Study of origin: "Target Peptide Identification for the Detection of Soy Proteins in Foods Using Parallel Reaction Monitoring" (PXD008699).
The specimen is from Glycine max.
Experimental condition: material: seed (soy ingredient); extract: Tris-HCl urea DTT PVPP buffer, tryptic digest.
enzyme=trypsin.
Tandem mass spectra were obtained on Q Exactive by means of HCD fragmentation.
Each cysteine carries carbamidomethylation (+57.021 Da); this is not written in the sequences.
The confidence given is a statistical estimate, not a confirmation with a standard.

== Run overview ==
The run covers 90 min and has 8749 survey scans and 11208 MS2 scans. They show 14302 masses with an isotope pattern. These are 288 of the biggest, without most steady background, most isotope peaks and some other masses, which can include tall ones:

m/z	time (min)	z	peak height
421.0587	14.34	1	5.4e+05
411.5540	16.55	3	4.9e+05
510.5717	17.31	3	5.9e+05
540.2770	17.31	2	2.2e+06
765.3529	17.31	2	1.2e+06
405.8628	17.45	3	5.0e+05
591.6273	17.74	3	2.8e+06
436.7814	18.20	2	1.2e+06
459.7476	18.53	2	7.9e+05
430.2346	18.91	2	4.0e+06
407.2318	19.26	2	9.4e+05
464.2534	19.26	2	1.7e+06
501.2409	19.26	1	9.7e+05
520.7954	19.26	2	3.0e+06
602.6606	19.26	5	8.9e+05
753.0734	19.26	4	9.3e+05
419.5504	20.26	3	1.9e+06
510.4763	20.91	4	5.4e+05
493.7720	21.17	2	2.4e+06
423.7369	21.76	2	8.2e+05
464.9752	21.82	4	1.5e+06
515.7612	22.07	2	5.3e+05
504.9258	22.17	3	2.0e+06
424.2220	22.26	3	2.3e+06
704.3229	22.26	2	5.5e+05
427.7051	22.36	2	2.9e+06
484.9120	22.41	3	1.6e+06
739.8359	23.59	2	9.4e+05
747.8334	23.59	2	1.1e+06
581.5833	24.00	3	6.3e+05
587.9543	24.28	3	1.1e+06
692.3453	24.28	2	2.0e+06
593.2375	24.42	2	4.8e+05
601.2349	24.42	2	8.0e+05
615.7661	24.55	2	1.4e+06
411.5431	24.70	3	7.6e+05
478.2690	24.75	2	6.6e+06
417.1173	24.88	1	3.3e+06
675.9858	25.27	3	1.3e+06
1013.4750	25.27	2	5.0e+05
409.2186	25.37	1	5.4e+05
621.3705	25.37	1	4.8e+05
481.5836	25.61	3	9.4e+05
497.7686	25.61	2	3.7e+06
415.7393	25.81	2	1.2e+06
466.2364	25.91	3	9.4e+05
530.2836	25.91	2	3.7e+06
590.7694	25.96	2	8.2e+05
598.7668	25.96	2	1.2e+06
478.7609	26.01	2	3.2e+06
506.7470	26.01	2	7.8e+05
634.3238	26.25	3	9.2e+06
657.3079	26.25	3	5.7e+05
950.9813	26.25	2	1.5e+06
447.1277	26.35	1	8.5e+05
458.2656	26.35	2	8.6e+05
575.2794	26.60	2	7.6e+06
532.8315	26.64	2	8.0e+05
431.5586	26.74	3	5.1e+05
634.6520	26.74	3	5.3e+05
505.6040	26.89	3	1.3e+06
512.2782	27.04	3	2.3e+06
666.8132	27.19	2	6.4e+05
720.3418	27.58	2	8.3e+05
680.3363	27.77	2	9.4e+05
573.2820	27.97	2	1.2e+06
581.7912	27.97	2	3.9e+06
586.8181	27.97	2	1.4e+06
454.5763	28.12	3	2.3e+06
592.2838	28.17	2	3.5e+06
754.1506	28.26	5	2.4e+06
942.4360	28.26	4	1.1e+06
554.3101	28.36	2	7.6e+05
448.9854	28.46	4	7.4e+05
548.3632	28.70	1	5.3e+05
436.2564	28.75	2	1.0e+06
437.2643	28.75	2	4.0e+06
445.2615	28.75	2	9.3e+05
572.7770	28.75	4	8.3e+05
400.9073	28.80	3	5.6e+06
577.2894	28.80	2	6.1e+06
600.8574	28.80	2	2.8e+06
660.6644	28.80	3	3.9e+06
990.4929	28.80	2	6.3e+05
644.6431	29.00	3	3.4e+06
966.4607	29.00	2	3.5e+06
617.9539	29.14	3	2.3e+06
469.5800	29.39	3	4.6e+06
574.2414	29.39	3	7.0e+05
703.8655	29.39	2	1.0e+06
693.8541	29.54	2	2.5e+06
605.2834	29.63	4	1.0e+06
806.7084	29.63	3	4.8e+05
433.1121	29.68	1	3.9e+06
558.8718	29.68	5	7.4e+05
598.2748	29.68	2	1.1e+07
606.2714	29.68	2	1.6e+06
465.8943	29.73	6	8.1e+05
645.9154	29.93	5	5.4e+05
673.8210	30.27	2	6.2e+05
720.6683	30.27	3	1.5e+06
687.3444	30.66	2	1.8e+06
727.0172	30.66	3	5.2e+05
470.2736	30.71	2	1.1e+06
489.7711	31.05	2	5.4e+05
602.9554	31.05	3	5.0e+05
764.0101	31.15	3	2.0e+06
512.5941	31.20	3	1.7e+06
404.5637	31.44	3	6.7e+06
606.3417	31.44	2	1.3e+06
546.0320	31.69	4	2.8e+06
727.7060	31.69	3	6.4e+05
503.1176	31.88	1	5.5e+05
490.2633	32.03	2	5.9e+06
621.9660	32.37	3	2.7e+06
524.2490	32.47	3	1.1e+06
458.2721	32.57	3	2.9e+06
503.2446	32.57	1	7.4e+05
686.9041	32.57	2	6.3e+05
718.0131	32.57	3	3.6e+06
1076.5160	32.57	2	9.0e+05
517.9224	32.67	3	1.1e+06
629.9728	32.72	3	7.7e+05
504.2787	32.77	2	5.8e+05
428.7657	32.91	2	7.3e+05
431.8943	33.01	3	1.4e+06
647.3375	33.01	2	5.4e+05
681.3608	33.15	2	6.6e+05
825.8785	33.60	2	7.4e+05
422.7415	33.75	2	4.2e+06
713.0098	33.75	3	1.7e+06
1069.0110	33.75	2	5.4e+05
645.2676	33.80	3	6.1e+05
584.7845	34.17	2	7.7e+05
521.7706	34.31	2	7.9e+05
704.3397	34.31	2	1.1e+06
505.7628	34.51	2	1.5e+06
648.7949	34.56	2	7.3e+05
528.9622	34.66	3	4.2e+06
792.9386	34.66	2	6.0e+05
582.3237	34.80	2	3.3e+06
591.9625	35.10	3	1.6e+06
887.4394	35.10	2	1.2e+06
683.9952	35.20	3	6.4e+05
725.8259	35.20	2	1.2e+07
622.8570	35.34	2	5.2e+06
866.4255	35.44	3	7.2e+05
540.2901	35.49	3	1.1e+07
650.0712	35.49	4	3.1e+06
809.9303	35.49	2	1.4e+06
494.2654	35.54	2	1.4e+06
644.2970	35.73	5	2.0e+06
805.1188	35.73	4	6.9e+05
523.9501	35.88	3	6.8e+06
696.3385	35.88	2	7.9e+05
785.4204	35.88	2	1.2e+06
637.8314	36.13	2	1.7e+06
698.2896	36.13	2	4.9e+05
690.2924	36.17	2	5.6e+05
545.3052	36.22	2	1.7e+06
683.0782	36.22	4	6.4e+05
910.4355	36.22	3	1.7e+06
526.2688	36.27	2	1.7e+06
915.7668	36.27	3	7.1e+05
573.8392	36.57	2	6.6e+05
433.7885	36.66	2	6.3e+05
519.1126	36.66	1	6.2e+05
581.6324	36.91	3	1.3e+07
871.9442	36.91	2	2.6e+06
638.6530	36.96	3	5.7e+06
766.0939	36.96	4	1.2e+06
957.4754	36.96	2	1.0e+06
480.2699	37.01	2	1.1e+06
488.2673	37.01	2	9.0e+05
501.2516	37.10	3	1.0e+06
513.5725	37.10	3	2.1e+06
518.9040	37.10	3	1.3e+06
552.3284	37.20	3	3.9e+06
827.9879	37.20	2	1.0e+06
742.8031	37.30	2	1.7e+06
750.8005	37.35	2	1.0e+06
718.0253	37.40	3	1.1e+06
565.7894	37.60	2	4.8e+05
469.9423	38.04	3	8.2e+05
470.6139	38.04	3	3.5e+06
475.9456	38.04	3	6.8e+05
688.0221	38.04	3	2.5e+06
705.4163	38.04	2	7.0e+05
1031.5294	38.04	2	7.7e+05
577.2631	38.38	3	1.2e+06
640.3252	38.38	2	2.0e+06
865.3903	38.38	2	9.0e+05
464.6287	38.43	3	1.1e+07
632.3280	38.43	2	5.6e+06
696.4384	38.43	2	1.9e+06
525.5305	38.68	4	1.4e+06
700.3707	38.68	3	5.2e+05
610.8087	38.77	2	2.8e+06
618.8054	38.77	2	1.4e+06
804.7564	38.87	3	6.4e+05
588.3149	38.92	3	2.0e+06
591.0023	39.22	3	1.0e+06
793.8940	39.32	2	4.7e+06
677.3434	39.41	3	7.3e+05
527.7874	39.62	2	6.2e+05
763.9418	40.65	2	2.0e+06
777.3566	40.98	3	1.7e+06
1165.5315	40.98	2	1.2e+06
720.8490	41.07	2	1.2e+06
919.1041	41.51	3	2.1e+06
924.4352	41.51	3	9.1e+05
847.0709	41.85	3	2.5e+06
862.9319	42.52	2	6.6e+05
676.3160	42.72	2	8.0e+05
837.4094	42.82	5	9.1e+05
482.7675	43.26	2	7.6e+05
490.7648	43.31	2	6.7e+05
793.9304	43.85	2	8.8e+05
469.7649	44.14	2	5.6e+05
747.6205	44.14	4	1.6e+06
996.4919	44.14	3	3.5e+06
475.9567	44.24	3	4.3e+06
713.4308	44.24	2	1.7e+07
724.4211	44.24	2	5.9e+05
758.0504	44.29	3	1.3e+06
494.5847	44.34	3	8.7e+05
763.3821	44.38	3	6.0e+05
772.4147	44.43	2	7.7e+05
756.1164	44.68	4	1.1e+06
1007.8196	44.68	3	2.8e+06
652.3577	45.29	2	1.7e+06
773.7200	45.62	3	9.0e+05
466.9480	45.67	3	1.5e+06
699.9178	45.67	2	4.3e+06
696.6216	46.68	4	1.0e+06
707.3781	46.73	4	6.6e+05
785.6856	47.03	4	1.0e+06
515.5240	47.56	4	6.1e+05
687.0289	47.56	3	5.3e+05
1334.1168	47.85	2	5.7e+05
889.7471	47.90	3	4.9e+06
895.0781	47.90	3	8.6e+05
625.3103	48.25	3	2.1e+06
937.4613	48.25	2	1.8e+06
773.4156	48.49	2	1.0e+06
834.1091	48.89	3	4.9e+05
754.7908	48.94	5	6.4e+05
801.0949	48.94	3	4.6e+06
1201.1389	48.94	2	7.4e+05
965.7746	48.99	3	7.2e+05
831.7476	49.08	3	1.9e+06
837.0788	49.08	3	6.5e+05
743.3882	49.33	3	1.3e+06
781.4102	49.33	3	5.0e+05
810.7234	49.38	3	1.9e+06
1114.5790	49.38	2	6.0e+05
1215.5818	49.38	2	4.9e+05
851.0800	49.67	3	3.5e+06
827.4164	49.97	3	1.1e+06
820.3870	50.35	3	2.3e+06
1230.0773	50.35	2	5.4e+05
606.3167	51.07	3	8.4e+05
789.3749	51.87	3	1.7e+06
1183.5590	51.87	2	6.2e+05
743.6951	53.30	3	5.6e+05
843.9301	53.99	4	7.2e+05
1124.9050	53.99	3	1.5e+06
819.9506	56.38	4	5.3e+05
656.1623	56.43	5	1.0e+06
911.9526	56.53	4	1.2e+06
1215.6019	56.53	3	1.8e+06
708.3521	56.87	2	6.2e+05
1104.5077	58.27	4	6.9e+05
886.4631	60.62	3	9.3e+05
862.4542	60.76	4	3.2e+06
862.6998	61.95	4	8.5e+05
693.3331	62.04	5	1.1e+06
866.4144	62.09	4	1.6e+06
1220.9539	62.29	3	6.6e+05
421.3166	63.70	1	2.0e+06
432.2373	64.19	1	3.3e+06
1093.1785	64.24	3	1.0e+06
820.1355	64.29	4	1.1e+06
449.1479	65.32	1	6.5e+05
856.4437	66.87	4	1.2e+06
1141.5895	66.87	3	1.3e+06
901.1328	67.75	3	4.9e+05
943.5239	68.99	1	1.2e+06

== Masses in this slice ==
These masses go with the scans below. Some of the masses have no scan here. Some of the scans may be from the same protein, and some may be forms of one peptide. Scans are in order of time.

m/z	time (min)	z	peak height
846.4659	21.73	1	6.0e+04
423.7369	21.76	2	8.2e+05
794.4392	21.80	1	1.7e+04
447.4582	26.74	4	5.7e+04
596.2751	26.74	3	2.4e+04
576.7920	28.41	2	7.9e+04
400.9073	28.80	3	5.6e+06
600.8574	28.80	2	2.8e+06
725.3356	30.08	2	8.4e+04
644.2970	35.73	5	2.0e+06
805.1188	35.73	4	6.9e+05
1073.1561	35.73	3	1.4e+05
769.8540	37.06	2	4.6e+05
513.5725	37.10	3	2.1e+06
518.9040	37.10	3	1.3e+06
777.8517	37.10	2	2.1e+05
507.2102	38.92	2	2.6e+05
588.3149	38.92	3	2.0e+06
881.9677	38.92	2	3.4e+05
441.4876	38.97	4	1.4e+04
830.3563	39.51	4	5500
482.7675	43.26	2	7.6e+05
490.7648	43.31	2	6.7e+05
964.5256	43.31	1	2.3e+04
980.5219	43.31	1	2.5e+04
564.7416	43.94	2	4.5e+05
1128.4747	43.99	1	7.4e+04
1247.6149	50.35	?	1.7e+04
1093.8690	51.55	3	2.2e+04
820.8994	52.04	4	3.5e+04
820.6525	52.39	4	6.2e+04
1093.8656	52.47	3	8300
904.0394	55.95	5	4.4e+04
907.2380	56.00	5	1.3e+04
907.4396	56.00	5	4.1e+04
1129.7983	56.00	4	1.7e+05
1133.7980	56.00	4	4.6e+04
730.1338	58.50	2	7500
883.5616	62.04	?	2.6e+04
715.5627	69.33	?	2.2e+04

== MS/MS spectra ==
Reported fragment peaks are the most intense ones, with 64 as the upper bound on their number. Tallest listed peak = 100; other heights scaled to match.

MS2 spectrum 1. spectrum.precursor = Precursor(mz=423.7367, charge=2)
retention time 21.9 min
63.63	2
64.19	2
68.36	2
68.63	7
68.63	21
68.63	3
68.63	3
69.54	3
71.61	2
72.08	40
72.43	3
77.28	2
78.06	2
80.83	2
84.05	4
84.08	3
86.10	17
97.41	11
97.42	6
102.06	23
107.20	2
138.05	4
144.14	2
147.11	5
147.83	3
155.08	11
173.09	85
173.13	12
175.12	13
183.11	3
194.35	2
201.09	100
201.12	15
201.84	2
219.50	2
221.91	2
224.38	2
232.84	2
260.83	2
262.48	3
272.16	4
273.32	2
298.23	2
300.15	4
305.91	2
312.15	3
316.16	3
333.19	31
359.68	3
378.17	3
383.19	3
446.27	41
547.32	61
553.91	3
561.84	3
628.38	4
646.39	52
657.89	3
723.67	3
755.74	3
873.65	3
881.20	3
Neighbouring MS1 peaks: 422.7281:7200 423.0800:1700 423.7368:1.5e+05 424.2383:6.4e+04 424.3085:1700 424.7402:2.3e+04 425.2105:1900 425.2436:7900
Proposed peptides: {"AEVTLGTR": "very strong, 99%"}
From: Basic 7S globulin 2 (Q8RVH5)
Assignments:
* 201.09 = b2
* 173.09 = a2
* 547.32 = y5
* 646.39 = y6
* 446.27 = y4
* 72.08 = imm(V)
* 333.19 = y3
* 102.06 = imm(E)
* 86.10 = imm(L/I)
* 201.12 = internal VT
* 175.12 = y1
* 173.13 = internal VT-28
* 628.38 = y6-18
* 84.05 = imm(E-18)
* 300.15 = b3
* 272.16 = a3
* 183.11 = internal VT-18
* 383.19 = b4-18
* 316.16 = y3-17

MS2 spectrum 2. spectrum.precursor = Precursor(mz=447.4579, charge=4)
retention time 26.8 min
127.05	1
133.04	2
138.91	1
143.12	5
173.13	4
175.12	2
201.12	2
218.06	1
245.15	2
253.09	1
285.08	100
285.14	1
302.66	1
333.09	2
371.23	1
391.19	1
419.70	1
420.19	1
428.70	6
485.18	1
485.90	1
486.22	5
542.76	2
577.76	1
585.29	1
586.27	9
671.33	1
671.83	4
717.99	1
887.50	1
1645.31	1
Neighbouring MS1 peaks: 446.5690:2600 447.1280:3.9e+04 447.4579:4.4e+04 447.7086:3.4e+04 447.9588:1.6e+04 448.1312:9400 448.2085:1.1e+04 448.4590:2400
Proposed peptides: {"CGDIGISIDHDDGTRR": "very strong, 99%"}
From: Trypsin inhibitor A (KTI3, P01070) (or a close relative)
Assignments:
* 586.27 = y10(2+)
* 428.70 = y7(2+)
* 486.22 = y8(2+)
* 542.76 = y9(2+)
* 245.15 = y4(2+)
* 133.04 = a1
* 333.09 = b3
* 175.12 = y1
* 420.19 = y7-17(2+)
* 485.18 = b5-18
* 577.76 = y10-17(2+)
* 671.33 = y12(2+)
* 218.06 = b2
* 391.19 = y10(3+)
* 302.66 = y5(2+)
* 419.70 = y7-18(2+)

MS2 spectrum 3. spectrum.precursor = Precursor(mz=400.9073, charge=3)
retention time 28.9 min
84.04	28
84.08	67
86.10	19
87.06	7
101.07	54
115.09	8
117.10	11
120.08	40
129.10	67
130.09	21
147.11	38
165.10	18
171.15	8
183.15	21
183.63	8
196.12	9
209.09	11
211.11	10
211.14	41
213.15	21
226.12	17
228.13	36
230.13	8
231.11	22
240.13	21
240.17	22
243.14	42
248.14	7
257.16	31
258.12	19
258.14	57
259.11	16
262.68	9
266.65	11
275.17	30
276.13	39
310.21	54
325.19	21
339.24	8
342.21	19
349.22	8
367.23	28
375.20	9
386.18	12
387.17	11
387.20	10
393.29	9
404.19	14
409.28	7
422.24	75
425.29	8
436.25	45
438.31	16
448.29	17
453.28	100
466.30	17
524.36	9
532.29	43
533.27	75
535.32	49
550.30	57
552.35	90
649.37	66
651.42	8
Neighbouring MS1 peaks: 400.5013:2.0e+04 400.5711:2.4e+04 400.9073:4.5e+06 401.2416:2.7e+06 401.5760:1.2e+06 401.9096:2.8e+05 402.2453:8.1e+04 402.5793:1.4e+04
Proposed peptides: {"NKPLVVQFQK": "very strong, 99%"}
From: Trypsin inhibitor A (KTI3, P01070) (or a close relative)
Assignments:
* 453.28 = b4
* 552.35 = b5
* 422.24 = y3
* 533.27 = y4-17
* 129.10 = y1-18
* 84.08 = imm(K-17)
* 649.37 = y5
* 550.30 = y4
* 258.14 = y2-17
* 310.21 = internal PLV
* 101.07 = imm(Q)
* 535.32 = b5-17
* 436.25 = b4-17
* 532.29 = y4-18
* 243.14 = b2
* 211.14 = internal PL
* 120.08 = imm(F)
* 276.13 = internal QF
* 147.11 = y1
* 228.13 = internal VQ
* 257.16 = y2-18
* 275.17 = y2
* 84.04 = imm(Q-17)
* 183.15 = internal PL-28
* 325.19 = y5(2+)
* 130.09 = y1-17
* 86.10 = imm(L/I)
* 226.12 = b2-17
* 438.31 = internal KPLV
* 404.19 = internal QFQ
* 524.36 = a5
* 375.20 = internal VQF
* 425.29 = a4
* 339.24 = internal KPL
* 651.42 = b6
* 409.28 = internal PLVV
* 87.06 = a1
* 248.14 = internal QF-28

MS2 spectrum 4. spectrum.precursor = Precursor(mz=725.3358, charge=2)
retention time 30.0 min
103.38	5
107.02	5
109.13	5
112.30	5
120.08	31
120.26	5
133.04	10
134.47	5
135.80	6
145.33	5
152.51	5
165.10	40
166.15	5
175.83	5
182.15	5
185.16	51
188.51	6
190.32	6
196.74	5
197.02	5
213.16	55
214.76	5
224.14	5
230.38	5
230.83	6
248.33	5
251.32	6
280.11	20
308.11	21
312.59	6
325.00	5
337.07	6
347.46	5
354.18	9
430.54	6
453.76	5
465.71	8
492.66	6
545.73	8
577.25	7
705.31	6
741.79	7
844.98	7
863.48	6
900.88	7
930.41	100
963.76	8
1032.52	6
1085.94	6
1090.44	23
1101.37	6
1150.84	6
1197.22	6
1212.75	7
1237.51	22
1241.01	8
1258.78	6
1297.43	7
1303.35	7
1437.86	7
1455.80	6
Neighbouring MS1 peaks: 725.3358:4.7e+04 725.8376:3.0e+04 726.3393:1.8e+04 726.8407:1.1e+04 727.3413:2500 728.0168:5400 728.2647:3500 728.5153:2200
Proposed peptides: {"LVFCPQQAEDDK": "strong, 90%"}
From: Trypsin inhibitor A (KTI3, P01070)
Assignments:
* 930.41 = y8
* 213.16 = b2
* 185.16 = a2
* 120.08 = imm(F)
* 1090.44 = y9
* 1237.51 = y10
* 308.11 = internal FC
* 280.11 = internal FC-28
* 133.04 = imm(C(cam))
* 354.18 = internal PQQ
* 545.73 = y9(2+)
* 465.71 = y8(2+)
* 577.25 = y5
* 705.31 = y6

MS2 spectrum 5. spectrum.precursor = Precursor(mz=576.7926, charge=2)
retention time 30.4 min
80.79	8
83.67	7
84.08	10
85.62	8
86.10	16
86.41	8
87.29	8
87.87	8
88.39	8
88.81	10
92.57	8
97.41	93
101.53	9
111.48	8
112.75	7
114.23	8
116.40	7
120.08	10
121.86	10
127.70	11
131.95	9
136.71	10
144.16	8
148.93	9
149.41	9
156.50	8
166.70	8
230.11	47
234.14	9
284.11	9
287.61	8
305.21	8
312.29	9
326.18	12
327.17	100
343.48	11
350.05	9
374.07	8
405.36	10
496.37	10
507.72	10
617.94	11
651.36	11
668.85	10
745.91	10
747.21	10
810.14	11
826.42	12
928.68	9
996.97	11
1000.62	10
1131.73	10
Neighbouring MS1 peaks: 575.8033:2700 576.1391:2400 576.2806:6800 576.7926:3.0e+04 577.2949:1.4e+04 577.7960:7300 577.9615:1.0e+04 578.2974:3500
Proposed peptides: not identified

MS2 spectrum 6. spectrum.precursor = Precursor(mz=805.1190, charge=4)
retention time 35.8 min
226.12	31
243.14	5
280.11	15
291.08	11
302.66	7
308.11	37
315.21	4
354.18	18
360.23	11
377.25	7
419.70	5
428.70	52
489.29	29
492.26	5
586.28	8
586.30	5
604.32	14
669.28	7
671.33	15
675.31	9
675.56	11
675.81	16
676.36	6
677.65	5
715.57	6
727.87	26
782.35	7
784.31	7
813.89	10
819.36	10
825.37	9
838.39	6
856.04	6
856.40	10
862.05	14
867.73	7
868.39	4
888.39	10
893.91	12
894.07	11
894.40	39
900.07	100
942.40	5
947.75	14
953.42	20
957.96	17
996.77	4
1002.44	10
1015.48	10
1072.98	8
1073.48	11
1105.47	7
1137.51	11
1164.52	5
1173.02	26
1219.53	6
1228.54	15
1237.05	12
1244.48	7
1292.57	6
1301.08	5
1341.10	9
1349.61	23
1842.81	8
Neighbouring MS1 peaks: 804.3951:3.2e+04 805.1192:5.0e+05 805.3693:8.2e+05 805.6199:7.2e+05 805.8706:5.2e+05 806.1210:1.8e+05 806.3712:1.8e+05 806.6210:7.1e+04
Compared with scan 2, the neutral mass is about 1430.64 Da heavier. Recurring here: scan 2's y5(2+), y7(2+), y10(2+) and y12(2+).
Proposed peptides: {"LVFCPQQAEDDKCGDIGISIDHDDGTRR": "very strong, 99%"}
From: Trypsin inhibitor A (KTI3, P01070)
Assignments:
* 900.07 = y24(3+)
* 428.70 = y7(2+)
* 308.11 = internal FC
* 226.12 = internal PQ
* 489.29 = y4
* 727.87 = y13(2+)
* 1173.02 = y21(2+)
* 1349.61 = y24(2+)
* 953.42 = y25(3+)
* 354.18 = internal PQQ
* 957.96 = y17(2+)
* 1228.54 = y22-17(2+)
* 280.11 = internal FC-28
* 671.33 = y12(2+)
* 604.32 = y5
* 893.91 = y16(2+)
* 1237.05 = y22(2+)
* 1073.48 = y19(2+) 13C
* 1137.51 = y20(2+)
* 360.23 = b3
* 1002.44 = y26(3+)
* 856.40 = y7
* 813.89 = y15(2+)
* 1015.48 = y18(2+)
* 1341.10 = y24-17(2+)
* 586.28 = y10(2+)
* 1072.98 = y19(2+)
* 867.73 = y23(3+)
* 782.35 = y21(3+)
* 669.28 = internal PQQAED
* 302.66 = y5(2+)
* 838.39 = y7-18
* 1292.57 = y23-17(2+)
* 1164.52 = y21-17(2+)
* 1301.08 = y23(2+)
* 419.70 = y7-18(2+)
* 586.30 = y5-18

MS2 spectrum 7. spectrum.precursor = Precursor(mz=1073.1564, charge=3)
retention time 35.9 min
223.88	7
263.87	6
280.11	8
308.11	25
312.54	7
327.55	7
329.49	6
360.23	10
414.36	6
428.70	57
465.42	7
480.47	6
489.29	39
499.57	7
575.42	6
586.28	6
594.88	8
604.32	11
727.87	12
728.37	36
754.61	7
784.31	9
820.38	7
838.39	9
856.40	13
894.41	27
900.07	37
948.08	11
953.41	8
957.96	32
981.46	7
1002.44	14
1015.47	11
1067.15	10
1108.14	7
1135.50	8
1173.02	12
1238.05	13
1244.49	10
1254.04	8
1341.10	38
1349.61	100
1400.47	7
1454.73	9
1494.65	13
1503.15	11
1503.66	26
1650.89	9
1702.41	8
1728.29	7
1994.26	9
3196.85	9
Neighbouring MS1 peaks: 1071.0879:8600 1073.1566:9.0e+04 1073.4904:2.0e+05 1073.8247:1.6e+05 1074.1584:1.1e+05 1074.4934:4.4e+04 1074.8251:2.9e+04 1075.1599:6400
The same neutral mass as scan 6, in a different charge state and at about the same time. Shared peaks include scan 6's y7(2+), y10(2+), y13(2+), y17(2+), y18(2+), y21(2+), y24(2+) and y26(3+).
Proposed peptides: {"LVFCPQQAEDDKCGDIGISIDHDDGTRR": "strong, 90%"}
From: Trypsin inhibitor A (KTI3, P01070)
Assignments:
* 1349.61 = y24(2+)
* 428.70 = y7(2+)
* 489.29 = y4
* 1341.10 = y24-17(2+)
* 957.96 = y17(2+)
* 1503.66 = y26(2+) 13C
* 308.11 = internal FC
* 1002.44 = y26(3+)
* 1494.65 = y26-17(2+)
* 856.40 = y7
* 727.87 = y13(2+)
* 1173.02 = y21(2+)
* 604.32 = y5
* 1015.47 = y18(2+)
* 1503.15 = y26(2+)
* 360.23 = b3
* 1067.15 = precursor-18(3+)
* 838.39 = y7-18
* 1454.73 = y13
* 280.11 = internal FC-28
* 953.41 = y8-18
* 586.28 = y10(2+)

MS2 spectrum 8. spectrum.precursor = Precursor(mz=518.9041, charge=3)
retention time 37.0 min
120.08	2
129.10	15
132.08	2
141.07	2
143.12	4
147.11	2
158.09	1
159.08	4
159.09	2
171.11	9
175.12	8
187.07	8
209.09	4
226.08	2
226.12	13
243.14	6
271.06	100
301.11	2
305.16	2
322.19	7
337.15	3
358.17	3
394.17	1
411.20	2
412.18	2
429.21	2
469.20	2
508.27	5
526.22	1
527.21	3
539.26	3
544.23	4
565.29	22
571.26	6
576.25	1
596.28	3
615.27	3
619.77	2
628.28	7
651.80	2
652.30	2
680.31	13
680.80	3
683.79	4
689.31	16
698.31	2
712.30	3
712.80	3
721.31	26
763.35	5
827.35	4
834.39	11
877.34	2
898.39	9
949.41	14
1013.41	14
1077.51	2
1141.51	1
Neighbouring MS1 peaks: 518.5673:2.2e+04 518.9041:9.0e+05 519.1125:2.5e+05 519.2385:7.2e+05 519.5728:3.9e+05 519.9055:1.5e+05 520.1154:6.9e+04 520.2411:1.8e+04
Proposed peptides: {"IGENKDAM[Oxidation]DGWFR": "very strong, 99%"}
From: Trypsin inhibitor A (KTI3, P01070)
Assignments:
* 721.31 = y12(2+)
* 565.29 = y4
* 689.31 = y12-64(2+)
* 949.41 = y8-64
* 1013.41 = y8
* 680.31 = y5
* 834.39 = y7-64
* 898.39 = y7
* 171.11 = b2
* 175.12 = y1
* 628.28 = y10(2+)
* 322.19 = y2
* 571.26 = y9(2+)
* 763.35 = y6-64
* 508.27 = y3
* 143.12 = a2
* 827.35 = y6
* 683.79 = y11-18(2+)
* 596.28 = y10-64(2+)
* 712.80 = y12-17(2+)
* 539.26 = y9-64(2+)
* 712.30 = y12-18(2+)
* 358.17 = internal NKD
* 301.11 = internal GEN
* 429.21 = internal GENK
* 159.09 = imm(W)
* 619.77 = y10-17(2+)
* 305.16 = y2-17
* 120.08 = imm(F)
* 1077.51 = y9-64
* 158.09 = y1-17
* 1141.51 = y9

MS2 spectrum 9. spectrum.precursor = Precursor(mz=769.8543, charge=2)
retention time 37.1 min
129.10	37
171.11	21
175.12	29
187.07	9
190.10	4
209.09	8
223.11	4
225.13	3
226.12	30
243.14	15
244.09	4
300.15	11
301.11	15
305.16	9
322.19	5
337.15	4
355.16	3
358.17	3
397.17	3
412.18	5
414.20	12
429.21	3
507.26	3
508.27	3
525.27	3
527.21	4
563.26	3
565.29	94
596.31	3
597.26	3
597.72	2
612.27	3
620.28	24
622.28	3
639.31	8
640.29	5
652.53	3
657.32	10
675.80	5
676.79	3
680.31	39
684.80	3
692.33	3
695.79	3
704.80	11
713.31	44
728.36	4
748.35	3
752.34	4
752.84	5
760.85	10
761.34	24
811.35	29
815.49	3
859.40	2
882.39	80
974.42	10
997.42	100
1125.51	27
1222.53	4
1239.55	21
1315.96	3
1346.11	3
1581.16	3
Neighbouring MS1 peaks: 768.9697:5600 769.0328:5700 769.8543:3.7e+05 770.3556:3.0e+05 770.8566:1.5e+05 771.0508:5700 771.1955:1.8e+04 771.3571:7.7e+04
Compared with scan 8, this peptide measures about 16.00 Da lighter. Recurring here: scan 8's b2, y1, y2, y3, y4 and y5. Shifted by that mass, divided by the ion's charge: scan 8's y6 to 811.35, y7 to 882.39, y8 to 997.42, y9 to 1125.51, y9(2+) to 563.26.
Proposed peptides: {"IGENKDAMDGWFR": "very strong, 99%"}
From: Trypsin inhibitor A (KTI3, P01070)
Assignments:
* 997.42 = y8
* 565.29 = y4
* 882.39 = y7
* 713.31 = y12(2+)
* 680.31 = y5
* 811.35 = y6
* 175.12 = y1
* 1125.51 = y9
* 620.28 = y10(2+)
* 761.34 = precursor-17(2+)
* 171.11 = b2
* 1239.55 = y10
* 301.11 = internal GEN
* 243.14 = internal NK
* 414.20 = b4
* 704.80 = y12-17(2+)
* 300.15 = b3
* 974.42 = b9
* 760.85 = precursor-18(2+)
* 657.32 = b6
* 305.16 = y2-17
* 187.07 = internal GE
* 639.31 = b6-18
* 675.80 = y11-18(2+)
* 322.19 = y2
* 640.29 = b6-17
* 728.36 = b7
* 244.09 = internal EN
* 1222.53 = y10-17
* 508.27 = y3
* 684.80 = y11(2+)
* 397.17 = b4-17
* 429.21 = internal GENK
* 563.26 = y9(2+)
* 525.27 = b5-17
* 358.17 = internal NKD
* 859.40 = b8

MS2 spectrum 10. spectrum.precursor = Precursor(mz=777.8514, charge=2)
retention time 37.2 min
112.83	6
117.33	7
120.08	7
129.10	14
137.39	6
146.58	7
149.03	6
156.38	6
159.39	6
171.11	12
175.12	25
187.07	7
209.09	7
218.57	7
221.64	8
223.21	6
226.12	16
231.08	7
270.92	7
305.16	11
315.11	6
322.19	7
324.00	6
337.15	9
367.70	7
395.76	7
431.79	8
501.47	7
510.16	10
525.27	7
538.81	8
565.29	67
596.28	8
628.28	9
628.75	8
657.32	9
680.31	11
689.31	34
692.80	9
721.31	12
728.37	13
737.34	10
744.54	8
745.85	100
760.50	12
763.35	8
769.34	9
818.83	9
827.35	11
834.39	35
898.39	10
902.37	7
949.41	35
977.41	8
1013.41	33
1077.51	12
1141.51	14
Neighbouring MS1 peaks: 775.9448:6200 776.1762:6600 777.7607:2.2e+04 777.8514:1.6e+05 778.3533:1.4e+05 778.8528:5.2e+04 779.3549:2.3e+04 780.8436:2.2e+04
The same neutral mass as scan 8, in a different charge state and at about the same time. The peaks in common include that scan's y4, y5, y6, y7, y8, y9, y10(2+) and y12(2+).
Proposed peptides: {"IGENKDAM[Oxidation]DGWFR": "very strong, 99%"}
From: Trypsin inhibitor A (KTI3, P01070)
Assignments:
* 745.85 = precursor-64(2+)
* 565.29 = y4
* 949.41 = y8-64
* 834.39 = y7-64
* 689.31 = y12-64(2+)
* 1013.41 = y8
* 175.12 = y1
* 1141.51 = y9
* 721.31 = y12(2+)
* 171.11 = b2
* 1077.51 = y9-64
* 305.16 = y2-17
* 827.35 = y6
* 680.31 = y5
* 898.39 = y7
* 769.34 = precursor-17(2+)
* 692.80 = y11(2+)
* 657.32 = b6
* 628.28 = y10(2+)
* 763.35 = y6-64
* 596.28 = y10-64(2+)
* 322.19 = y2
* 120.08 = imm(F)
* 525.27 = b5-17

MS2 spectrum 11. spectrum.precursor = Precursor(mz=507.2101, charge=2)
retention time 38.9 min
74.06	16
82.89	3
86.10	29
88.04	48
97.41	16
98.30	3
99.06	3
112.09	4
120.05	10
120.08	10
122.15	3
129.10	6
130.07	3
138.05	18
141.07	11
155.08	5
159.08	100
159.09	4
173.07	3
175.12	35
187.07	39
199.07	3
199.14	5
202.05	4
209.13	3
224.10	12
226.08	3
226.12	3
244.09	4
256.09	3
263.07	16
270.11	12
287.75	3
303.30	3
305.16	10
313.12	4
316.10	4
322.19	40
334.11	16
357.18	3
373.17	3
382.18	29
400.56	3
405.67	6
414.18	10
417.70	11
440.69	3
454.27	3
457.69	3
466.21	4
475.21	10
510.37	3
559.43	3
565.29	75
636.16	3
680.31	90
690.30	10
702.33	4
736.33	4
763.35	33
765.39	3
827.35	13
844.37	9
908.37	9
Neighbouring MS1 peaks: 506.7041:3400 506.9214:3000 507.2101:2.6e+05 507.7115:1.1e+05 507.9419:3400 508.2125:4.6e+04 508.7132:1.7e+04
Compared with scan 10, the neutral mass is about 541.28 Da lighter. Recurring here: that scan's y1, y2, y4, y5 and y6.
Proposed peptides: {"DAM[Oxidation]DGWFR": "very strong, 99%"}
From: Trypsin inhibitor A (KTI3, P01070)
Assignments:
* 159.08 = a2
* 680.31 = y5
* 565.29 = y4
* 88.04 = a1
* 322.19 = y2
* 187.07 = b2
* 175.12 = y1
* 763.35 = y6-64
* 382.18 = y6-64(2+)
* 334.11 = b3
* 263.07 = internal M[Oxidation]D
* 827.35 = y6
* 270.11 = b3-64
* 120.08 = imm(F)
* 475.21 = precursor-64(2+)
* 305.16 = y2-17
* 414.18 = y6(2+)
* 405.67 = y6-17(2+)
* 316.10 = b3-18
* 159.09 = imm(W)
* 112.09 = imm(R-17)
* 440.69 = y7-18(2+)

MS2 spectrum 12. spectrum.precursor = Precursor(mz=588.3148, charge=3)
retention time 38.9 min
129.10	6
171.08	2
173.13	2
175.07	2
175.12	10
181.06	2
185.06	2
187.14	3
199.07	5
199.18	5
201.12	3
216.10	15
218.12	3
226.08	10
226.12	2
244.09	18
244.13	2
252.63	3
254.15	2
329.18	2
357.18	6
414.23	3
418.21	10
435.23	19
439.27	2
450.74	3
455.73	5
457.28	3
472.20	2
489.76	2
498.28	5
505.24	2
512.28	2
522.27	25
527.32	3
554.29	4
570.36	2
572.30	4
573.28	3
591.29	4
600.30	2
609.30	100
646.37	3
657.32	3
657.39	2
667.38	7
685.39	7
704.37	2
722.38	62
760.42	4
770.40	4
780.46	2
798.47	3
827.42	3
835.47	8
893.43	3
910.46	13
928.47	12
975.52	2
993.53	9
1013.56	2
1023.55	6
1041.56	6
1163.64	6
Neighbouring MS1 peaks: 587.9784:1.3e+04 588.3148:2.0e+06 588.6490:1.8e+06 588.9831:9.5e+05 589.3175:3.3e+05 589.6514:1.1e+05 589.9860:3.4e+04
Proposed peptides: {"NELDKGIGTIISSPYR": "very strong, 99%"}
From: Trypsin inhibitor A (KTI3, P01070)
Assignments:
* 609.30 = y5
* 722.38 = y6
* 522.27 = y4
* 435.23 = y3
* 244.09 = b2
* 216.10 = a2
* 910.46 = b9-18
* 928.47 = b9
* 175.12 = y1
* 226.08 = b2-18
* 418.21 = y3-17
* 993.53 = y9
* 835.47 = y7
* 1041.56 = b10
* 357.18 = b3
* 1023.55 = b10-18
* 1163.64 = y11
* 455.73 = b9-18(2+)
* 572.30 = a5
* 770.40 = b7
* 760.42 = y14(2+)
* 591.29 = y5-18
* 252.63 = y4-18(2+)
* 201.12 = internal IS
* 218.12 = y3(2+)
* 827.42 = b8
* 646.37 = y12(2+)
* 657.32 = b6
* 414.23 = internal LDKG
* 244.13 = internal DK
* 472.20 = b4
* 173.13 = internal IS-28
* 704.37 = y6-18
* 505.24 = y4-17
* 1013.56 = a10
* 975.52 = y9-18
* 175.07 = internal SS
* 329.18 = a3
* 512.28 = b10-18(2+)
* 600.30 = b5

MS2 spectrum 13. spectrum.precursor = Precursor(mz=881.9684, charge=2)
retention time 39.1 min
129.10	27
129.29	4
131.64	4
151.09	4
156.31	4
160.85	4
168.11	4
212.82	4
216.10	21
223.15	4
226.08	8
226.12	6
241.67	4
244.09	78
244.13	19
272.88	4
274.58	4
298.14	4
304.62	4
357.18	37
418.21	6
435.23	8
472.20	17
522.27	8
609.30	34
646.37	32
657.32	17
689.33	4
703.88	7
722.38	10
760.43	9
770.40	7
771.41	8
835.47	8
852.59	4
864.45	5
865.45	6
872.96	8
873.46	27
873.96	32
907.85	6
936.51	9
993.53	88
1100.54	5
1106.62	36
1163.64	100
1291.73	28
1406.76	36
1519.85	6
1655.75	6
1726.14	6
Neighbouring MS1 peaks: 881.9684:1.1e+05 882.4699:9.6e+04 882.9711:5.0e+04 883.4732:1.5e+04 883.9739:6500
Same neutral mass as scan 12, at another charge and at about the same time. Shared peaks include scan 12's y4, y5, y6, y7, y9, y11, y12(2+) and y14(2+).
Proposed peptides: {"NELDKGIGTIISSPYR": "very strong, 99%"}
From: Trypsin inhibitor A (KTI3, P01070)
Assignments:
* 1163.64 = y11
* 993.53 = y9
* 244.09 = b2
* 357.18 = b3
* 1406.76 = y13
* 1106.62 = y10
* 609.30 = y5
* 873.96 = precursor-17(2+) 13C
* 646.37 = y12(2+)
* 1291.73 = y12
* 873.46 = precursor-17(2+)
* 216.10 = a2
* 244.13 = internal DK
* 472.20 = b4
* 657.32 = b6
* 722.38 = y6
* 936.51 = y8
* 760.43 = y14(2+)
* 226.08 = b2-18
* 872.96 = precursor-18(2+)
* 835.47 = y7
* 522.27 = y4
* 435.23 = y3
* 770.40 = b7
* 703.88 = y13(2+)
* 418.21 = y3-17
* 1519.85 = y14

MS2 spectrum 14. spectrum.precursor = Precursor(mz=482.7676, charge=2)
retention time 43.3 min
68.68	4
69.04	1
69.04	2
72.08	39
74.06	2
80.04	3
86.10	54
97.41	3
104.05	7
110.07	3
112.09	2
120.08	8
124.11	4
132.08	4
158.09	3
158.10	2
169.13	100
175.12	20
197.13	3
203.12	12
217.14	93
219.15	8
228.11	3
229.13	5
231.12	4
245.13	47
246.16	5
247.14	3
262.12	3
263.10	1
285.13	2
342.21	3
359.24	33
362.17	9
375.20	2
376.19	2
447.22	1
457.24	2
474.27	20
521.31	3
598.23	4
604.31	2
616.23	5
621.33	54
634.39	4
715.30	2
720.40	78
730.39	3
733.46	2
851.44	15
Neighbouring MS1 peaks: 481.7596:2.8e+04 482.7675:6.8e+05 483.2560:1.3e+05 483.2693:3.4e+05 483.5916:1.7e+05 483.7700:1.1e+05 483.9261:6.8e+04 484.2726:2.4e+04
Proposed peptides: {"LMVFDLAR": "very strong, 99%"}
From: Basic 7S globulin 2 (Q8RVH5)
Assignments:
* 217.14 = a2
* 720.40 = y6
* 86.10 = imm(L/I)
* 621.33 = y5
* 245.13 = b2
* 72.08 = imm(V)
* 359.24 = y3
* 175.12 = y1
* 474.27 = y4
* 851.44 = y7
* 203.12 = internal MV-28
* 362.17 = internal VFD
* 120.08 = imm(F)
* 219.15 = internal VF-28
* 104.05 = imm(M)
* 229.13 = y2-17
* 246.16 = y2
* 231.12 = internal MV
* 158.09 = y1-17
* 342.21 = y3-17
* 247.14 = internal VF
* 604.31 = y5-17
* 376.19 = internal FDL
* 112.09 = imm(R-17)
* 457.24 = y4-17
* 263.10 = internal FD
* 447.22 = internal FDLA

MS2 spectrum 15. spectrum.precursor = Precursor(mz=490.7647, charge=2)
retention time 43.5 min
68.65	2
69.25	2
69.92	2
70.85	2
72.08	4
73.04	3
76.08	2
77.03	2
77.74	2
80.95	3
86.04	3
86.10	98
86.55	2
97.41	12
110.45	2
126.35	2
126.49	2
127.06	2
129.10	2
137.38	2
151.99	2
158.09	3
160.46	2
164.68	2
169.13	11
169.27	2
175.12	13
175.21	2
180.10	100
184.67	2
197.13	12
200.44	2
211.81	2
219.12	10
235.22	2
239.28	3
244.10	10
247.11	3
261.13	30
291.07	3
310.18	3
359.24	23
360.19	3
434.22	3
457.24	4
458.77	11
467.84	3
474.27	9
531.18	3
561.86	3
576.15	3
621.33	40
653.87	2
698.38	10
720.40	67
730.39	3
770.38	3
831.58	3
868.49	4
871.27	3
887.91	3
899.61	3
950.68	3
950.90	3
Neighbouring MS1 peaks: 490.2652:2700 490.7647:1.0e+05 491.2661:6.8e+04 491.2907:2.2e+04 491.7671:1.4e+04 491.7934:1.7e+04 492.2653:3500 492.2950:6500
Against scan 14, the neutral mass is about 15.99 Da heavier. Recurring here: scan 14's y1, y3, y4, y5 and y6. Shifted by that mass: that scan's b2 to 261.13.
Proposed peptides: {"LM[Oxidation]VFDLAR": "very strong, 99%"}
From: Basic 7S globulin 2 (Q8RVH5)
Assignments:
* 86.10 = imm(L/I)
* 720.40 = y6
* 621.33 = y5
* 261.13 = b2
* 359.24 = y3
* 175.12 = y1
* 197.13 = b2-64
* 458.77 = precursor-64(2+)
* 219.12 = internal M[Oxidation]V-28
* 474.27 = y4
* 457.24 = y4-17
* 72.08 = imm(V)
* 360.19 = b3
* 158.09 = y1-17
* 434.22 = y7(2+)
* 247.11 = internal M[Oxidation]V

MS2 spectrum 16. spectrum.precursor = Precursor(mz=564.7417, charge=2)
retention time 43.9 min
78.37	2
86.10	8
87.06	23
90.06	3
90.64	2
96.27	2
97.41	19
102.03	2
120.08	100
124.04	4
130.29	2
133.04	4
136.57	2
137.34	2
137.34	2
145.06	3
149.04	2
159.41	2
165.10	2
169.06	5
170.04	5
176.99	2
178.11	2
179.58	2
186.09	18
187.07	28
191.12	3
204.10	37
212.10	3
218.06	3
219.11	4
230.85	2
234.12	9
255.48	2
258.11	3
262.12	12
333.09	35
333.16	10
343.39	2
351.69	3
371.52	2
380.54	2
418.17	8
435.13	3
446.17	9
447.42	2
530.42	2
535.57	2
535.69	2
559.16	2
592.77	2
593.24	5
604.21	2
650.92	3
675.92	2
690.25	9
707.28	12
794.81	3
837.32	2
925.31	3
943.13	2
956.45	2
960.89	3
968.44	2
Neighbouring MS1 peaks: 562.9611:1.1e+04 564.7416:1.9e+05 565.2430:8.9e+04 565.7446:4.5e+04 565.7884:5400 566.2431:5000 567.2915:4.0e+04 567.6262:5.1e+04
Proposed peptides: {"CGDLFNFANA": "very strong, 99%"}
From: Basic 7S globulin 2 (Q8RVH5)
Assignments:
* 120.08 = imm(F)
* 204.10 = y2
* 333.09 = b3
* 187.07 = y2-17
* 87.06 = imm(N)
* 186.09 = y2-18
* 262.12 = internal FN
* 707.28 = b6
* 333.16 = internal NFA
* 446.17 = b4
* 234.12 = internal FN-28
* 690.25 = b6-17
* 418.17 = a4
* 86.10 = imm(L/I)
* 593.24 = b5
* 219.11 = internal FA
* 133.04 = a1
* 191.12 = internal FA-28
* 218.06 = b2
* 90.06 = y1
* 258.11 = y3-17
* 837.32 = b7-17
* 968.44 = y9

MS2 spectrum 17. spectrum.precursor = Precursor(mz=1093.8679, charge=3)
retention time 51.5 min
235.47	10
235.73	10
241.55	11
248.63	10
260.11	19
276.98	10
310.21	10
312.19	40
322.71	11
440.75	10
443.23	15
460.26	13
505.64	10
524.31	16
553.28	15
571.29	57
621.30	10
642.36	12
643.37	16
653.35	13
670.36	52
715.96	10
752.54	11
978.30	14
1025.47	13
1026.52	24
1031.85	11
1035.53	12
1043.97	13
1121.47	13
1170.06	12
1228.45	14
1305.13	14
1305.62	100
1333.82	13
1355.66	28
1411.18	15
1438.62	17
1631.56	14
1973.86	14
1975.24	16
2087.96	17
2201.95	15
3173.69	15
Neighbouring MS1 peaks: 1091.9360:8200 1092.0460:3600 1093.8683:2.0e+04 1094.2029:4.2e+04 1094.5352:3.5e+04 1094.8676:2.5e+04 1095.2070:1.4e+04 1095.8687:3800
Proposed peptides: {"TPLMQVPVLVDLNGNHLWVN[Deamidated]CEQHYSSK": "weak, 40%", "TPLMQVPVLVDLN[Deamidated]GNHLWVNCEQHYSSK": "very weak, 25%", "TPLMQVPVLVDLNGNHLWVNCEQ[Deamidated]HYSSK": "very weak, 10%", "TPLMQVPVLVDLNGN[Deamidated]HLWVNCEQHYSSK": "very weak, 5%"}
Positional isomers that this scan does not fully resolve.
From: Basic 7S globulin 2 (Q8RVH5)
Assignments, assuming the first:
* 1305.62 = y22(2+)
* 571.29 = b5
* 670.36 = b6
* 312.19 = b3
* 260.11 = internal MQ
* 524.31 = internal PVLVD
* 443.23 = b4
* 553.28 = b5-18
* 2201.95 = y18
* 1973.86 = y16
* 1043.97 = y17(2+)
* 642.36 = a6
* 310.21 = internal PVL
* 621.30 = y5

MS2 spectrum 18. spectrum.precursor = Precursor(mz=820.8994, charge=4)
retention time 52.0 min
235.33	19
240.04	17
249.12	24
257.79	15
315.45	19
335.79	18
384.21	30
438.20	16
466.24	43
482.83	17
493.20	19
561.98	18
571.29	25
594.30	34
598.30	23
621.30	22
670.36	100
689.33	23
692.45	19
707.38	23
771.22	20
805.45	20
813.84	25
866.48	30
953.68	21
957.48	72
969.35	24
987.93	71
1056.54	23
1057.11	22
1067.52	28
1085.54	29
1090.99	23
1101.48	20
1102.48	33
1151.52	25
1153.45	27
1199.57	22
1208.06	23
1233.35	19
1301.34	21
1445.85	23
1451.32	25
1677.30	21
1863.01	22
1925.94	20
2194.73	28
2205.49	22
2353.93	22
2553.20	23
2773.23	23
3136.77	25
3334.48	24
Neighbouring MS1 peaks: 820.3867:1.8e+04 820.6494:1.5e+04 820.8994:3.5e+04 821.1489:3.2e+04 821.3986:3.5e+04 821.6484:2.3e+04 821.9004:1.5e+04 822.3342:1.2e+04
Proposed peptides: {"TPLMQVPVLVDLN[Deamidated]GNHLWVN[Deamidated]CEQHYSSK": "weak, 55%", "TPLMQVPVLVDLNGN[Deamidated]HLWVN[Deamidated]CEQHYSSK": "very weak, 10%", "TPLMQVPVLVDLN[Deamidated]GNHLWVNCEQ[Deamidated]HYSSK": "very weak, 10%"}
Positional isomers that this scan does not fully resolve.
From: Basic 7S globulin 2 (Q8RVH5), if the peptide is right
Assignments, assuming the first:
* 670.36 = b6
* 987.93 = y16(2+)
* 866.48 = b8
* 1153.45 = y9
* 1151.52 = y19(2+)
* 571.29 = b5
* 1208.06 = y20(2+)
* 621.30 = y5

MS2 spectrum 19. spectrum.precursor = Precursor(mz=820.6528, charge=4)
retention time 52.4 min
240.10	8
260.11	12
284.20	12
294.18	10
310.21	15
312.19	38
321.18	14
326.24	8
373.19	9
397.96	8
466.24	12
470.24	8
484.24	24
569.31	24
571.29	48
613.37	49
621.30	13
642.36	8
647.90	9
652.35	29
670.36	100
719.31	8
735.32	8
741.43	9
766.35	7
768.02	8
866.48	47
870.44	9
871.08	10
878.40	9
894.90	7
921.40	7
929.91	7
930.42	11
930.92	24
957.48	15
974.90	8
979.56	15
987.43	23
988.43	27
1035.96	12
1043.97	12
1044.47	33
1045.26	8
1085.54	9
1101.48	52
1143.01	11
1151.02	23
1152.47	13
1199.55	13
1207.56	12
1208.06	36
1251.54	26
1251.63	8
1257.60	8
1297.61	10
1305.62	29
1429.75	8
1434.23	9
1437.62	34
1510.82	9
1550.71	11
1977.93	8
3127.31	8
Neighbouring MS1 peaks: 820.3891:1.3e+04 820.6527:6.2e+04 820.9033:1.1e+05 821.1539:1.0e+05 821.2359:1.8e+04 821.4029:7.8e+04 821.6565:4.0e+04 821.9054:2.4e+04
Proposed peptides: {"TPLMQVPVLVDLN[Deamidated]GNHLWVNCEQHYSSK": "strong, 90%", "TPLMQVPVLVDLNGN[Deamidated]HLWVNCEQHYSSK": "very weak, 5%"}
Positional isomers that this scan does not fully resolve.
From: Basic 7S globulin 2 (Q8RVH5)
Assignments, assuming the first:
* 670.36 = b6
* 1101.48 = y18(2+)
* 571.29 = b5
* 866.48 = b8
* 312.19 = b3
* 1437.62 = y11
* 1305.62 = y22(2+)
* 652.35 = b6-18
* 1251.54 = y10
* 484.24 = y4
* 569.31 = internal PLMQV
* 930.92 = y15(2+) 13C2
* 987.43 = y16(2+)
* 1151.02 = y19(2+)
* 310.21 = internal PVL
* 979.56 = b9
* 321.18 = y3
* 1152.47 = y9
* 621.30 = y5
* 1043.97 = y17(2+)
* 284.20 = a3
* 260.11 = internal MQ
* 1207.56 = y20(2+)
* 930.42 = y15(2+) 13C
* 1550.71 = y12
* 294.18 = b3-18
* 878.40 = y7
* 373.19 = internal LMQ
* 719.31 = y11(2+)
* 470.24 = internal PLMQ
* 642.36 = a6
* 929.91 = y15(2+)
* 921.40 = y15-17(2+)

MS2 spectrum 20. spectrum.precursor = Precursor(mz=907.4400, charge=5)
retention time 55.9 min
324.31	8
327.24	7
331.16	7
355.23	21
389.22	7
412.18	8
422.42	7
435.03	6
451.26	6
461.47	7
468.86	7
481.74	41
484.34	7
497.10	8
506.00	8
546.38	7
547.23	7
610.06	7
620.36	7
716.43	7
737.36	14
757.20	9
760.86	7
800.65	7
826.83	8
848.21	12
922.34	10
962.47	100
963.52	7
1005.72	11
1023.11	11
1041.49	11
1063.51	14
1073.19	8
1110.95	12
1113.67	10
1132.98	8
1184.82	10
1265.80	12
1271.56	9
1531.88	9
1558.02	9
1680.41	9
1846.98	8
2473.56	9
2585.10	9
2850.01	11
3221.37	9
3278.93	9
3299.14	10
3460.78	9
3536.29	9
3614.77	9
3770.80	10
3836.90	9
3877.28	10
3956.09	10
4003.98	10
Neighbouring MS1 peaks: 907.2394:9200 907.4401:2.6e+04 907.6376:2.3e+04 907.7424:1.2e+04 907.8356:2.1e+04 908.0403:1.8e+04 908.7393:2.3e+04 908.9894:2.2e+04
Proposed peptides: {"GALIFGDAPNNM[Oxidation]QQFHNQDIFHDLAFTPLTVTPQGEYNVR selected as M+1": "weak, 55%"}
From: Basic 7S globulin 2 (Q8RVH5), if the peptide is right
Assignments:
* 962.47 = y8
* 481.74 = y8(2+)
* 355.23 = b4
* 1063.51 = y9
* 737.36 = y6
* 412.18 = internal PQGE
* 327.24 = a4

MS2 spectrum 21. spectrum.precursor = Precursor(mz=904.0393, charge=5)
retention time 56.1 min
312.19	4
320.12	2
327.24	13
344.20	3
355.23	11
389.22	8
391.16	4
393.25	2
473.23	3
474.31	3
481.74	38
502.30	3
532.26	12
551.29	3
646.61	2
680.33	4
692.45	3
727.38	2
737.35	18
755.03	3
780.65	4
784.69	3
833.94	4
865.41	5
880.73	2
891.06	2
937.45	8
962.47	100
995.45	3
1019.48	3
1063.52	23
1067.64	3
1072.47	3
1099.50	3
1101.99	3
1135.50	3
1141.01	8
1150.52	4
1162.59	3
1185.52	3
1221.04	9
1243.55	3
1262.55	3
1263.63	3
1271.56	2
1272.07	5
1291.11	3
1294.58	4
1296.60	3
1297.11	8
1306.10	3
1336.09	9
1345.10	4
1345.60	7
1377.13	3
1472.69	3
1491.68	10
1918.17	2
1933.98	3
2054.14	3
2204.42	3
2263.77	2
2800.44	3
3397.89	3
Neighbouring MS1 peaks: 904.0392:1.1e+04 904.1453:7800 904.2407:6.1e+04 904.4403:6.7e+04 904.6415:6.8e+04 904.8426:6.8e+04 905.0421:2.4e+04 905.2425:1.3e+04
Proposed peptides: {"GALIFGDAPNNMQQFHNQDIFHDLAFTPLTVTPQGEYNVR": "strong, 90%"}
From: Basic 7S globulin 2 (Q8RVH5)
Assignments:
* 962.47 = y8
* 481.74 = y8(2+)
* 1063.52 = y9
* 737.35 = y6
* 327.24 = a4
* 532.26 = y9(2+)
* 355.23 = b4
* 865.41 = y7
* 312.19 = internal TPL
* 680.33 = y5
* 391.16 = internal FGDA
* 1263.63 = y11
* 1162.59 = y10
* 474.31 = a5
* 551.29 = y4
* 502.30 = b5
* 473.23 = y8-17(2+)
* 320.12 = internal FGD
* 727.38 = b8-18

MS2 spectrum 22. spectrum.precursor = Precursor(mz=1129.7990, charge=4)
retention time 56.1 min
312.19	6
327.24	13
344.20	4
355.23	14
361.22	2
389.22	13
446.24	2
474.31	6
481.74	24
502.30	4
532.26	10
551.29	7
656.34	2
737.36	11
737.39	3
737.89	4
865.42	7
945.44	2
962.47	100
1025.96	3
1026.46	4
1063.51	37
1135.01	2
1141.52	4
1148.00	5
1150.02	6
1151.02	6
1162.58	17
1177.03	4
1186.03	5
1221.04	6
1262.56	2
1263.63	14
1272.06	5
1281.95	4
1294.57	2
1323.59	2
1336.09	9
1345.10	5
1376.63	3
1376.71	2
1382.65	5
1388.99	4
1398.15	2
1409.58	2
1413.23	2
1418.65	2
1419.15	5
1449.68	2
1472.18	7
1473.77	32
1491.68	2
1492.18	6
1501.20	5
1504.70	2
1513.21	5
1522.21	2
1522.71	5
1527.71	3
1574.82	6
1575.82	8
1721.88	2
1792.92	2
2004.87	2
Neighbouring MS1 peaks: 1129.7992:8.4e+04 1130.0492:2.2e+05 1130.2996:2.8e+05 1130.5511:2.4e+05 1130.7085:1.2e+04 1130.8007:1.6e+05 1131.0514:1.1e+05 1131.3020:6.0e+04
The same neutral mass as scan 21, at another charge and at about the same time. Shared peaks include that scan's y6, y7, y8, y8(2+), y9, y9(2+), y10 and y11.
Proposed peptides: {"GALIFGDAPNNMQQFHNQDIFHDLAFTPLTVTPQGEYNVR": "strong, 90%"}
From: Basic 7S globulin 2 (Q8RVH5)
Assignments:
* 962.47 = y8
* 1063.51 = y9
* 1473.77 = y13
* 481.74 = y8(2+)
* 1162.58 = y10
* 1263.63 = y11
* 355.23 = b4
* 327.24 = a4
* 737.36 = y6
* 532.26 = y9(2+)
* 1575.82 = y14 13C
* 865.42 = y7
* 551.29 = y4
* 312.19 = internal TPL
* 1574.82 = y14
* 474.31 = a5
* 1513.21 = b27-18(2+)
* 1522.71 = b27(2+) 13C
* 737.89 = y13(2+) 13C
* 502.30 = b5
* 737.39 = y13(2+)
* 1398.15 = b25(2+)
* 1792.92 = y16
* 1376.71 = y12
* 1522.21 = b27(2+)
* 945.44 = y8-17
* 1721.88 = y15
* 656.34 = b7-18

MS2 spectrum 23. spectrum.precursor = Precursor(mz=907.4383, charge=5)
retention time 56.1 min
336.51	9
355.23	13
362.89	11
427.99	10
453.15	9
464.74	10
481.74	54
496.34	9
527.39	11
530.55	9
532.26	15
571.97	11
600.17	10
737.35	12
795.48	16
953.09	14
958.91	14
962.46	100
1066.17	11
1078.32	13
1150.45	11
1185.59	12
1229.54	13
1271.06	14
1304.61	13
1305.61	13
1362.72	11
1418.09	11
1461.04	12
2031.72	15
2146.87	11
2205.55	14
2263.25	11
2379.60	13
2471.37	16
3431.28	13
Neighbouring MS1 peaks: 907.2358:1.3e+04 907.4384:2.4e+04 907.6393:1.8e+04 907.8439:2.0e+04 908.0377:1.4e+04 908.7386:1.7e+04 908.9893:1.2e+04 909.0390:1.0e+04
Proposed peptides: {"GALIFGDAPNNM[Oxidation]QQFHNQDIFHDLAFTPLTVTPQGEYNVR selected as M+1": "weak, 50%"}
From: Basic 7S globulin 2 (Q8RVH5), if the peptide is right
Assignments:
* 962.46 = y8
* 481.74 = y8(2+)
* 532.26 = y9(2+)
* 355.23 = b4
* 737.35 = y6

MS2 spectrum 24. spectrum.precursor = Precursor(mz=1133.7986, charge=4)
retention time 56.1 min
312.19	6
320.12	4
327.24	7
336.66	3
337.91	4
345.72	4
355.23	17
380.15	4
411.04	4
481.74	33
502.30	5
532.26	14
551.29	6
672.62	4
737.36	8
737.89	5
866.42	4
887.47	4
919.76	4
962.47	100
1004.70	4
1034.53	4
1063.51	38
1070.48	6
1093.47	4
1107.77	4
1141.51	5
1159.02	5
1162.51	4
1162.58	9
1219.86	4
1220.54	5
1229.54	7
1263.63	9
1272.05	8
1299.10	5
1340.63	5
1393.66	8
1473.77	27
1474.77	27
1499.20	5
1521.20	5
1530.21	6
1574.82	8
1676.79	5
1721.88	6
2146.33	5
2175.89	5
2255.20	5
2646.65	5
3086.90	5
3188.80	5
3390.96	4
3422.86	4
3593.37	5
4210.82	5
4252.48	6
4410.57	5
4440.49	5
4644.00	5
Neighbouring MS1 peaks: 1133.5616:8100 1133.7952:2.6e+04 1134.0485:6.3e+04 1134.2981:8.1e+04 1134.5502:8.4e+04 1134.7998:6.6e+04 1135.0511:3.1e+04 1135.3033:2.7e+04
Relative to scan 22, this peptide measures about 16.00 Da heavier. Shared peaks include scan 22's y8(2+), y9, y9(2+), y10, y11, y13, y14 and y15. Shifted by that mass, divided by the ion's charge: scan 22's b27(2+) to 1530.21.
Proposed peptides: {"GALIFGDAPNNM[Oxidation]QQFHNQDIFHDLAFTPLTVTPQGEYNVR": "strong, 90%"}
From: Basic 7S globulin 2 (Q8RVH5)
Assignments:
* 962.47 = y8
* 1063.51 = y9
* 481.74 = y8(2+)
* 1474.77 = y13 13C
* 1473.77 = y13
* 355.23 = b4
* 532.26 = y9(2+)
* 1162.58 = y10
* 1263.63 = y11
* 737.36 = y6
* 1574.82 = y14
* 327.24 = a4
* 312.19 = internal TPL
* 1721.88 = y15
* 1530.21 = b27(2+)
* 551.29 = y4
* 502.30 = b5
* 1521.20 = b27-18(2+)
* 1676.79 = b30-18(2+)
* 320.12 = internal FGD

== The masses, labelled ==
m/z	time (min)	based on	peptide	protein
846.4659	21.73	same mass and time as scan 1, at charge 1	AEVTLGTR	Basic 7S globulin 2 (Q8RVH5)
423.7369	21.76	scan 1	AEVTLGTR	Basic 7S globulin 2 (Q8RVH5)
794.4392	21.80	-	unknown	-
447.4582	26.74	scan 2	CGDIGISIDHDDGTRR	KTI3 (or a close relative)
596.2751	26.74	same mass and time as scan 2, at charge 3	CGDIGISIDHDDGTRR	KTI3 (or a close relative)
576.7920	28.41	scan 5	unknown	-
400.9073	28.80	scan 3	NKPLVVQFQK	KTI3 (or a close relative)
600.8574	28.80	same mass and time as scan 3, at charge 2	NKPLVVQFQK	KTI3 (or a close relative)
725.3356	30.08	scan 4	LVFCPQQAEDDK	KTI3
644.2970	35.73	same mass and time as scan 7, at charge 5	LVFCPQQAEDDKCGDIGISIDHDDGTRR	KTI3
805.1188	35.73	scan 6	LVFCPQQAEDDKCGDIGISIDHDDGTRR	KTI3
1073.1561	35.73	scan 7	LVFCPQQAEDDKCGDIGISIDHDDGTRR	KTI3
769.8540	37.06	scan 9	IGENKDAMDGWFR	KTI3
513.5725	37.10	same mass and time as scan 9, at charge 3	IGENKDAMDGWFR	KTI3
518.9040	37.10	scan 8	IGENKDAM[Oxidation]DGWFR	KTI3
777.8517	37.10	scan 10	IGENKDAM[Oxidation]DGWFR	KTI3
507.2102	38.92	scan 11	DAM[Oxidation]DGWFR	KTI3
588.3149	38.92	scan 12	NELDKGIGTIISSPYR	KTI3
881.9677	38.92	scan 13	NELDKGIGTIISSPYR	KTI3
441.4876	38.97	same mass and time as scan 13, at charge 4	NELDKGIGTIISSPYR	KTI3
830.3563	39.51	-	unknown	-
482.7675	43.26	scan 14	LMVFDLAR	Basic 7S globulin 2 (Q8RVH5)
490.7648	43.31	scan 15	LM[Oxidation]VFDLAR	Basic 7S globulin 2 (Q8RVH5)
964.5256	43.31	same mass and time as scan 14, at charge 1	LMVFDLAR	Basic 7S globulin 2 (Q8RVH5)
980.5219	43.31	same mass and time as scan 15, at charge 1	LM[Oxidation]VFDLAR	Basic 7S globulin 2 (Q8RVH5)
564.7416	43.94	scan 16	CGDLFNFANA	Basic 7S globulin 2 (Q8RVH5)
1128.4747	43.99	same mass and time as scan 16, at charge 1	CGDLFNFANA	Basic 7S globulin 2 (Q8RVH5)
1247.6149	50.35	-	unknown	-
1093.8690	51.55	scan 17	TPLMQVPVLVDLNGNHLWVN[Deamidated]CEQHYSSK (site uncertain)	Basic 7S globulin 2 (Q8RVH5)
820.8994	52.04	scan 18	TPLMQVPVLVDLN[Deamidated]GNHLWVN[Deamidated]CEQHYSSK (uncertain)	Basic 7S globulin 2 (Q8RVH5), if the peptide is right
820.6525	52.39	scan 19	TPLMQVPVLVDLN[Deamidated]GNHLWVNCEQHYSSK (site uncertain)	Basic 7S globulin 2 (Q8RVH5)
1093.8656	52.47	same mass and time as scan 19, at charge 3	TPLMQVPVLVDLN[Deamidated]GNHLWVNCEQHYSSK (site uncertain)	Basic 7S globulin 2 (Q8RVH5)
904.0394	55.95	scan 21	GALIFGDAPNNMQQFHNQDIFHDLAFTPLTVTPQGEYNVR	Basic 7S globulin 2 (Q8RVH5)
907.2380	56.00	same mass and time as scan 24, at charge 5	GALIFGDAPNNM[Oxidation]QQFHNQDIFHDLAFTPLTVTPQGEYNVR	Basic 7S globulin 2 (Q8RVH5)
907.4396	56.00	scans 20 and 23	GALIFGDAPNNM[Oxidation]QQFHNQDIFHDLAFTPLTVTPQGEYNVR selected as M+1 (uncertain)	Basic 7S globulin 2 (Q8RVH5), if the peptide is right
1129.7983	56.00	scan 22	GALIFGDAPNNMQQFHNQDIFHDLAFTPLTVTPQGEYNVR	Basic 7S globulin 2 (Q8RVH5)
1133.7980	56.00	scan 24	GALIFGDAPNNM[Oxidation]QQFHNQDIFHDLAFTPLTVTPQGEYNVR	Basic 7S globulin 2 (Q8RVH5)
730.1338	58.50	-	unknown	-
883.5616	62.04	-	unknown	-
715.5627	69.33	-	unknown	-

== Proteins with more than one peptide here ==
- Scans 1, 14, 15, 16, 17, 19, 21, 22 and 24: 5 peptides of Basic 7S globulin 2 (Q8RVH5). These scans cover residues 62-89, 225-264, 387-394, 400-407 and 424-433 of its 433 residues. Scans 18, 20 and 23 may belong here too.
- Scans 2, 3, 4, 6, 7, 8, 9, 10, 11, 12 and 13: 7 peptides of Trypsin inhibitor A (KTI3, P01070). These scans cover residues 72-87, 131-143, 157-184 and 190-199 of its 216 residues. 2 of the peptides could also come from a close relative.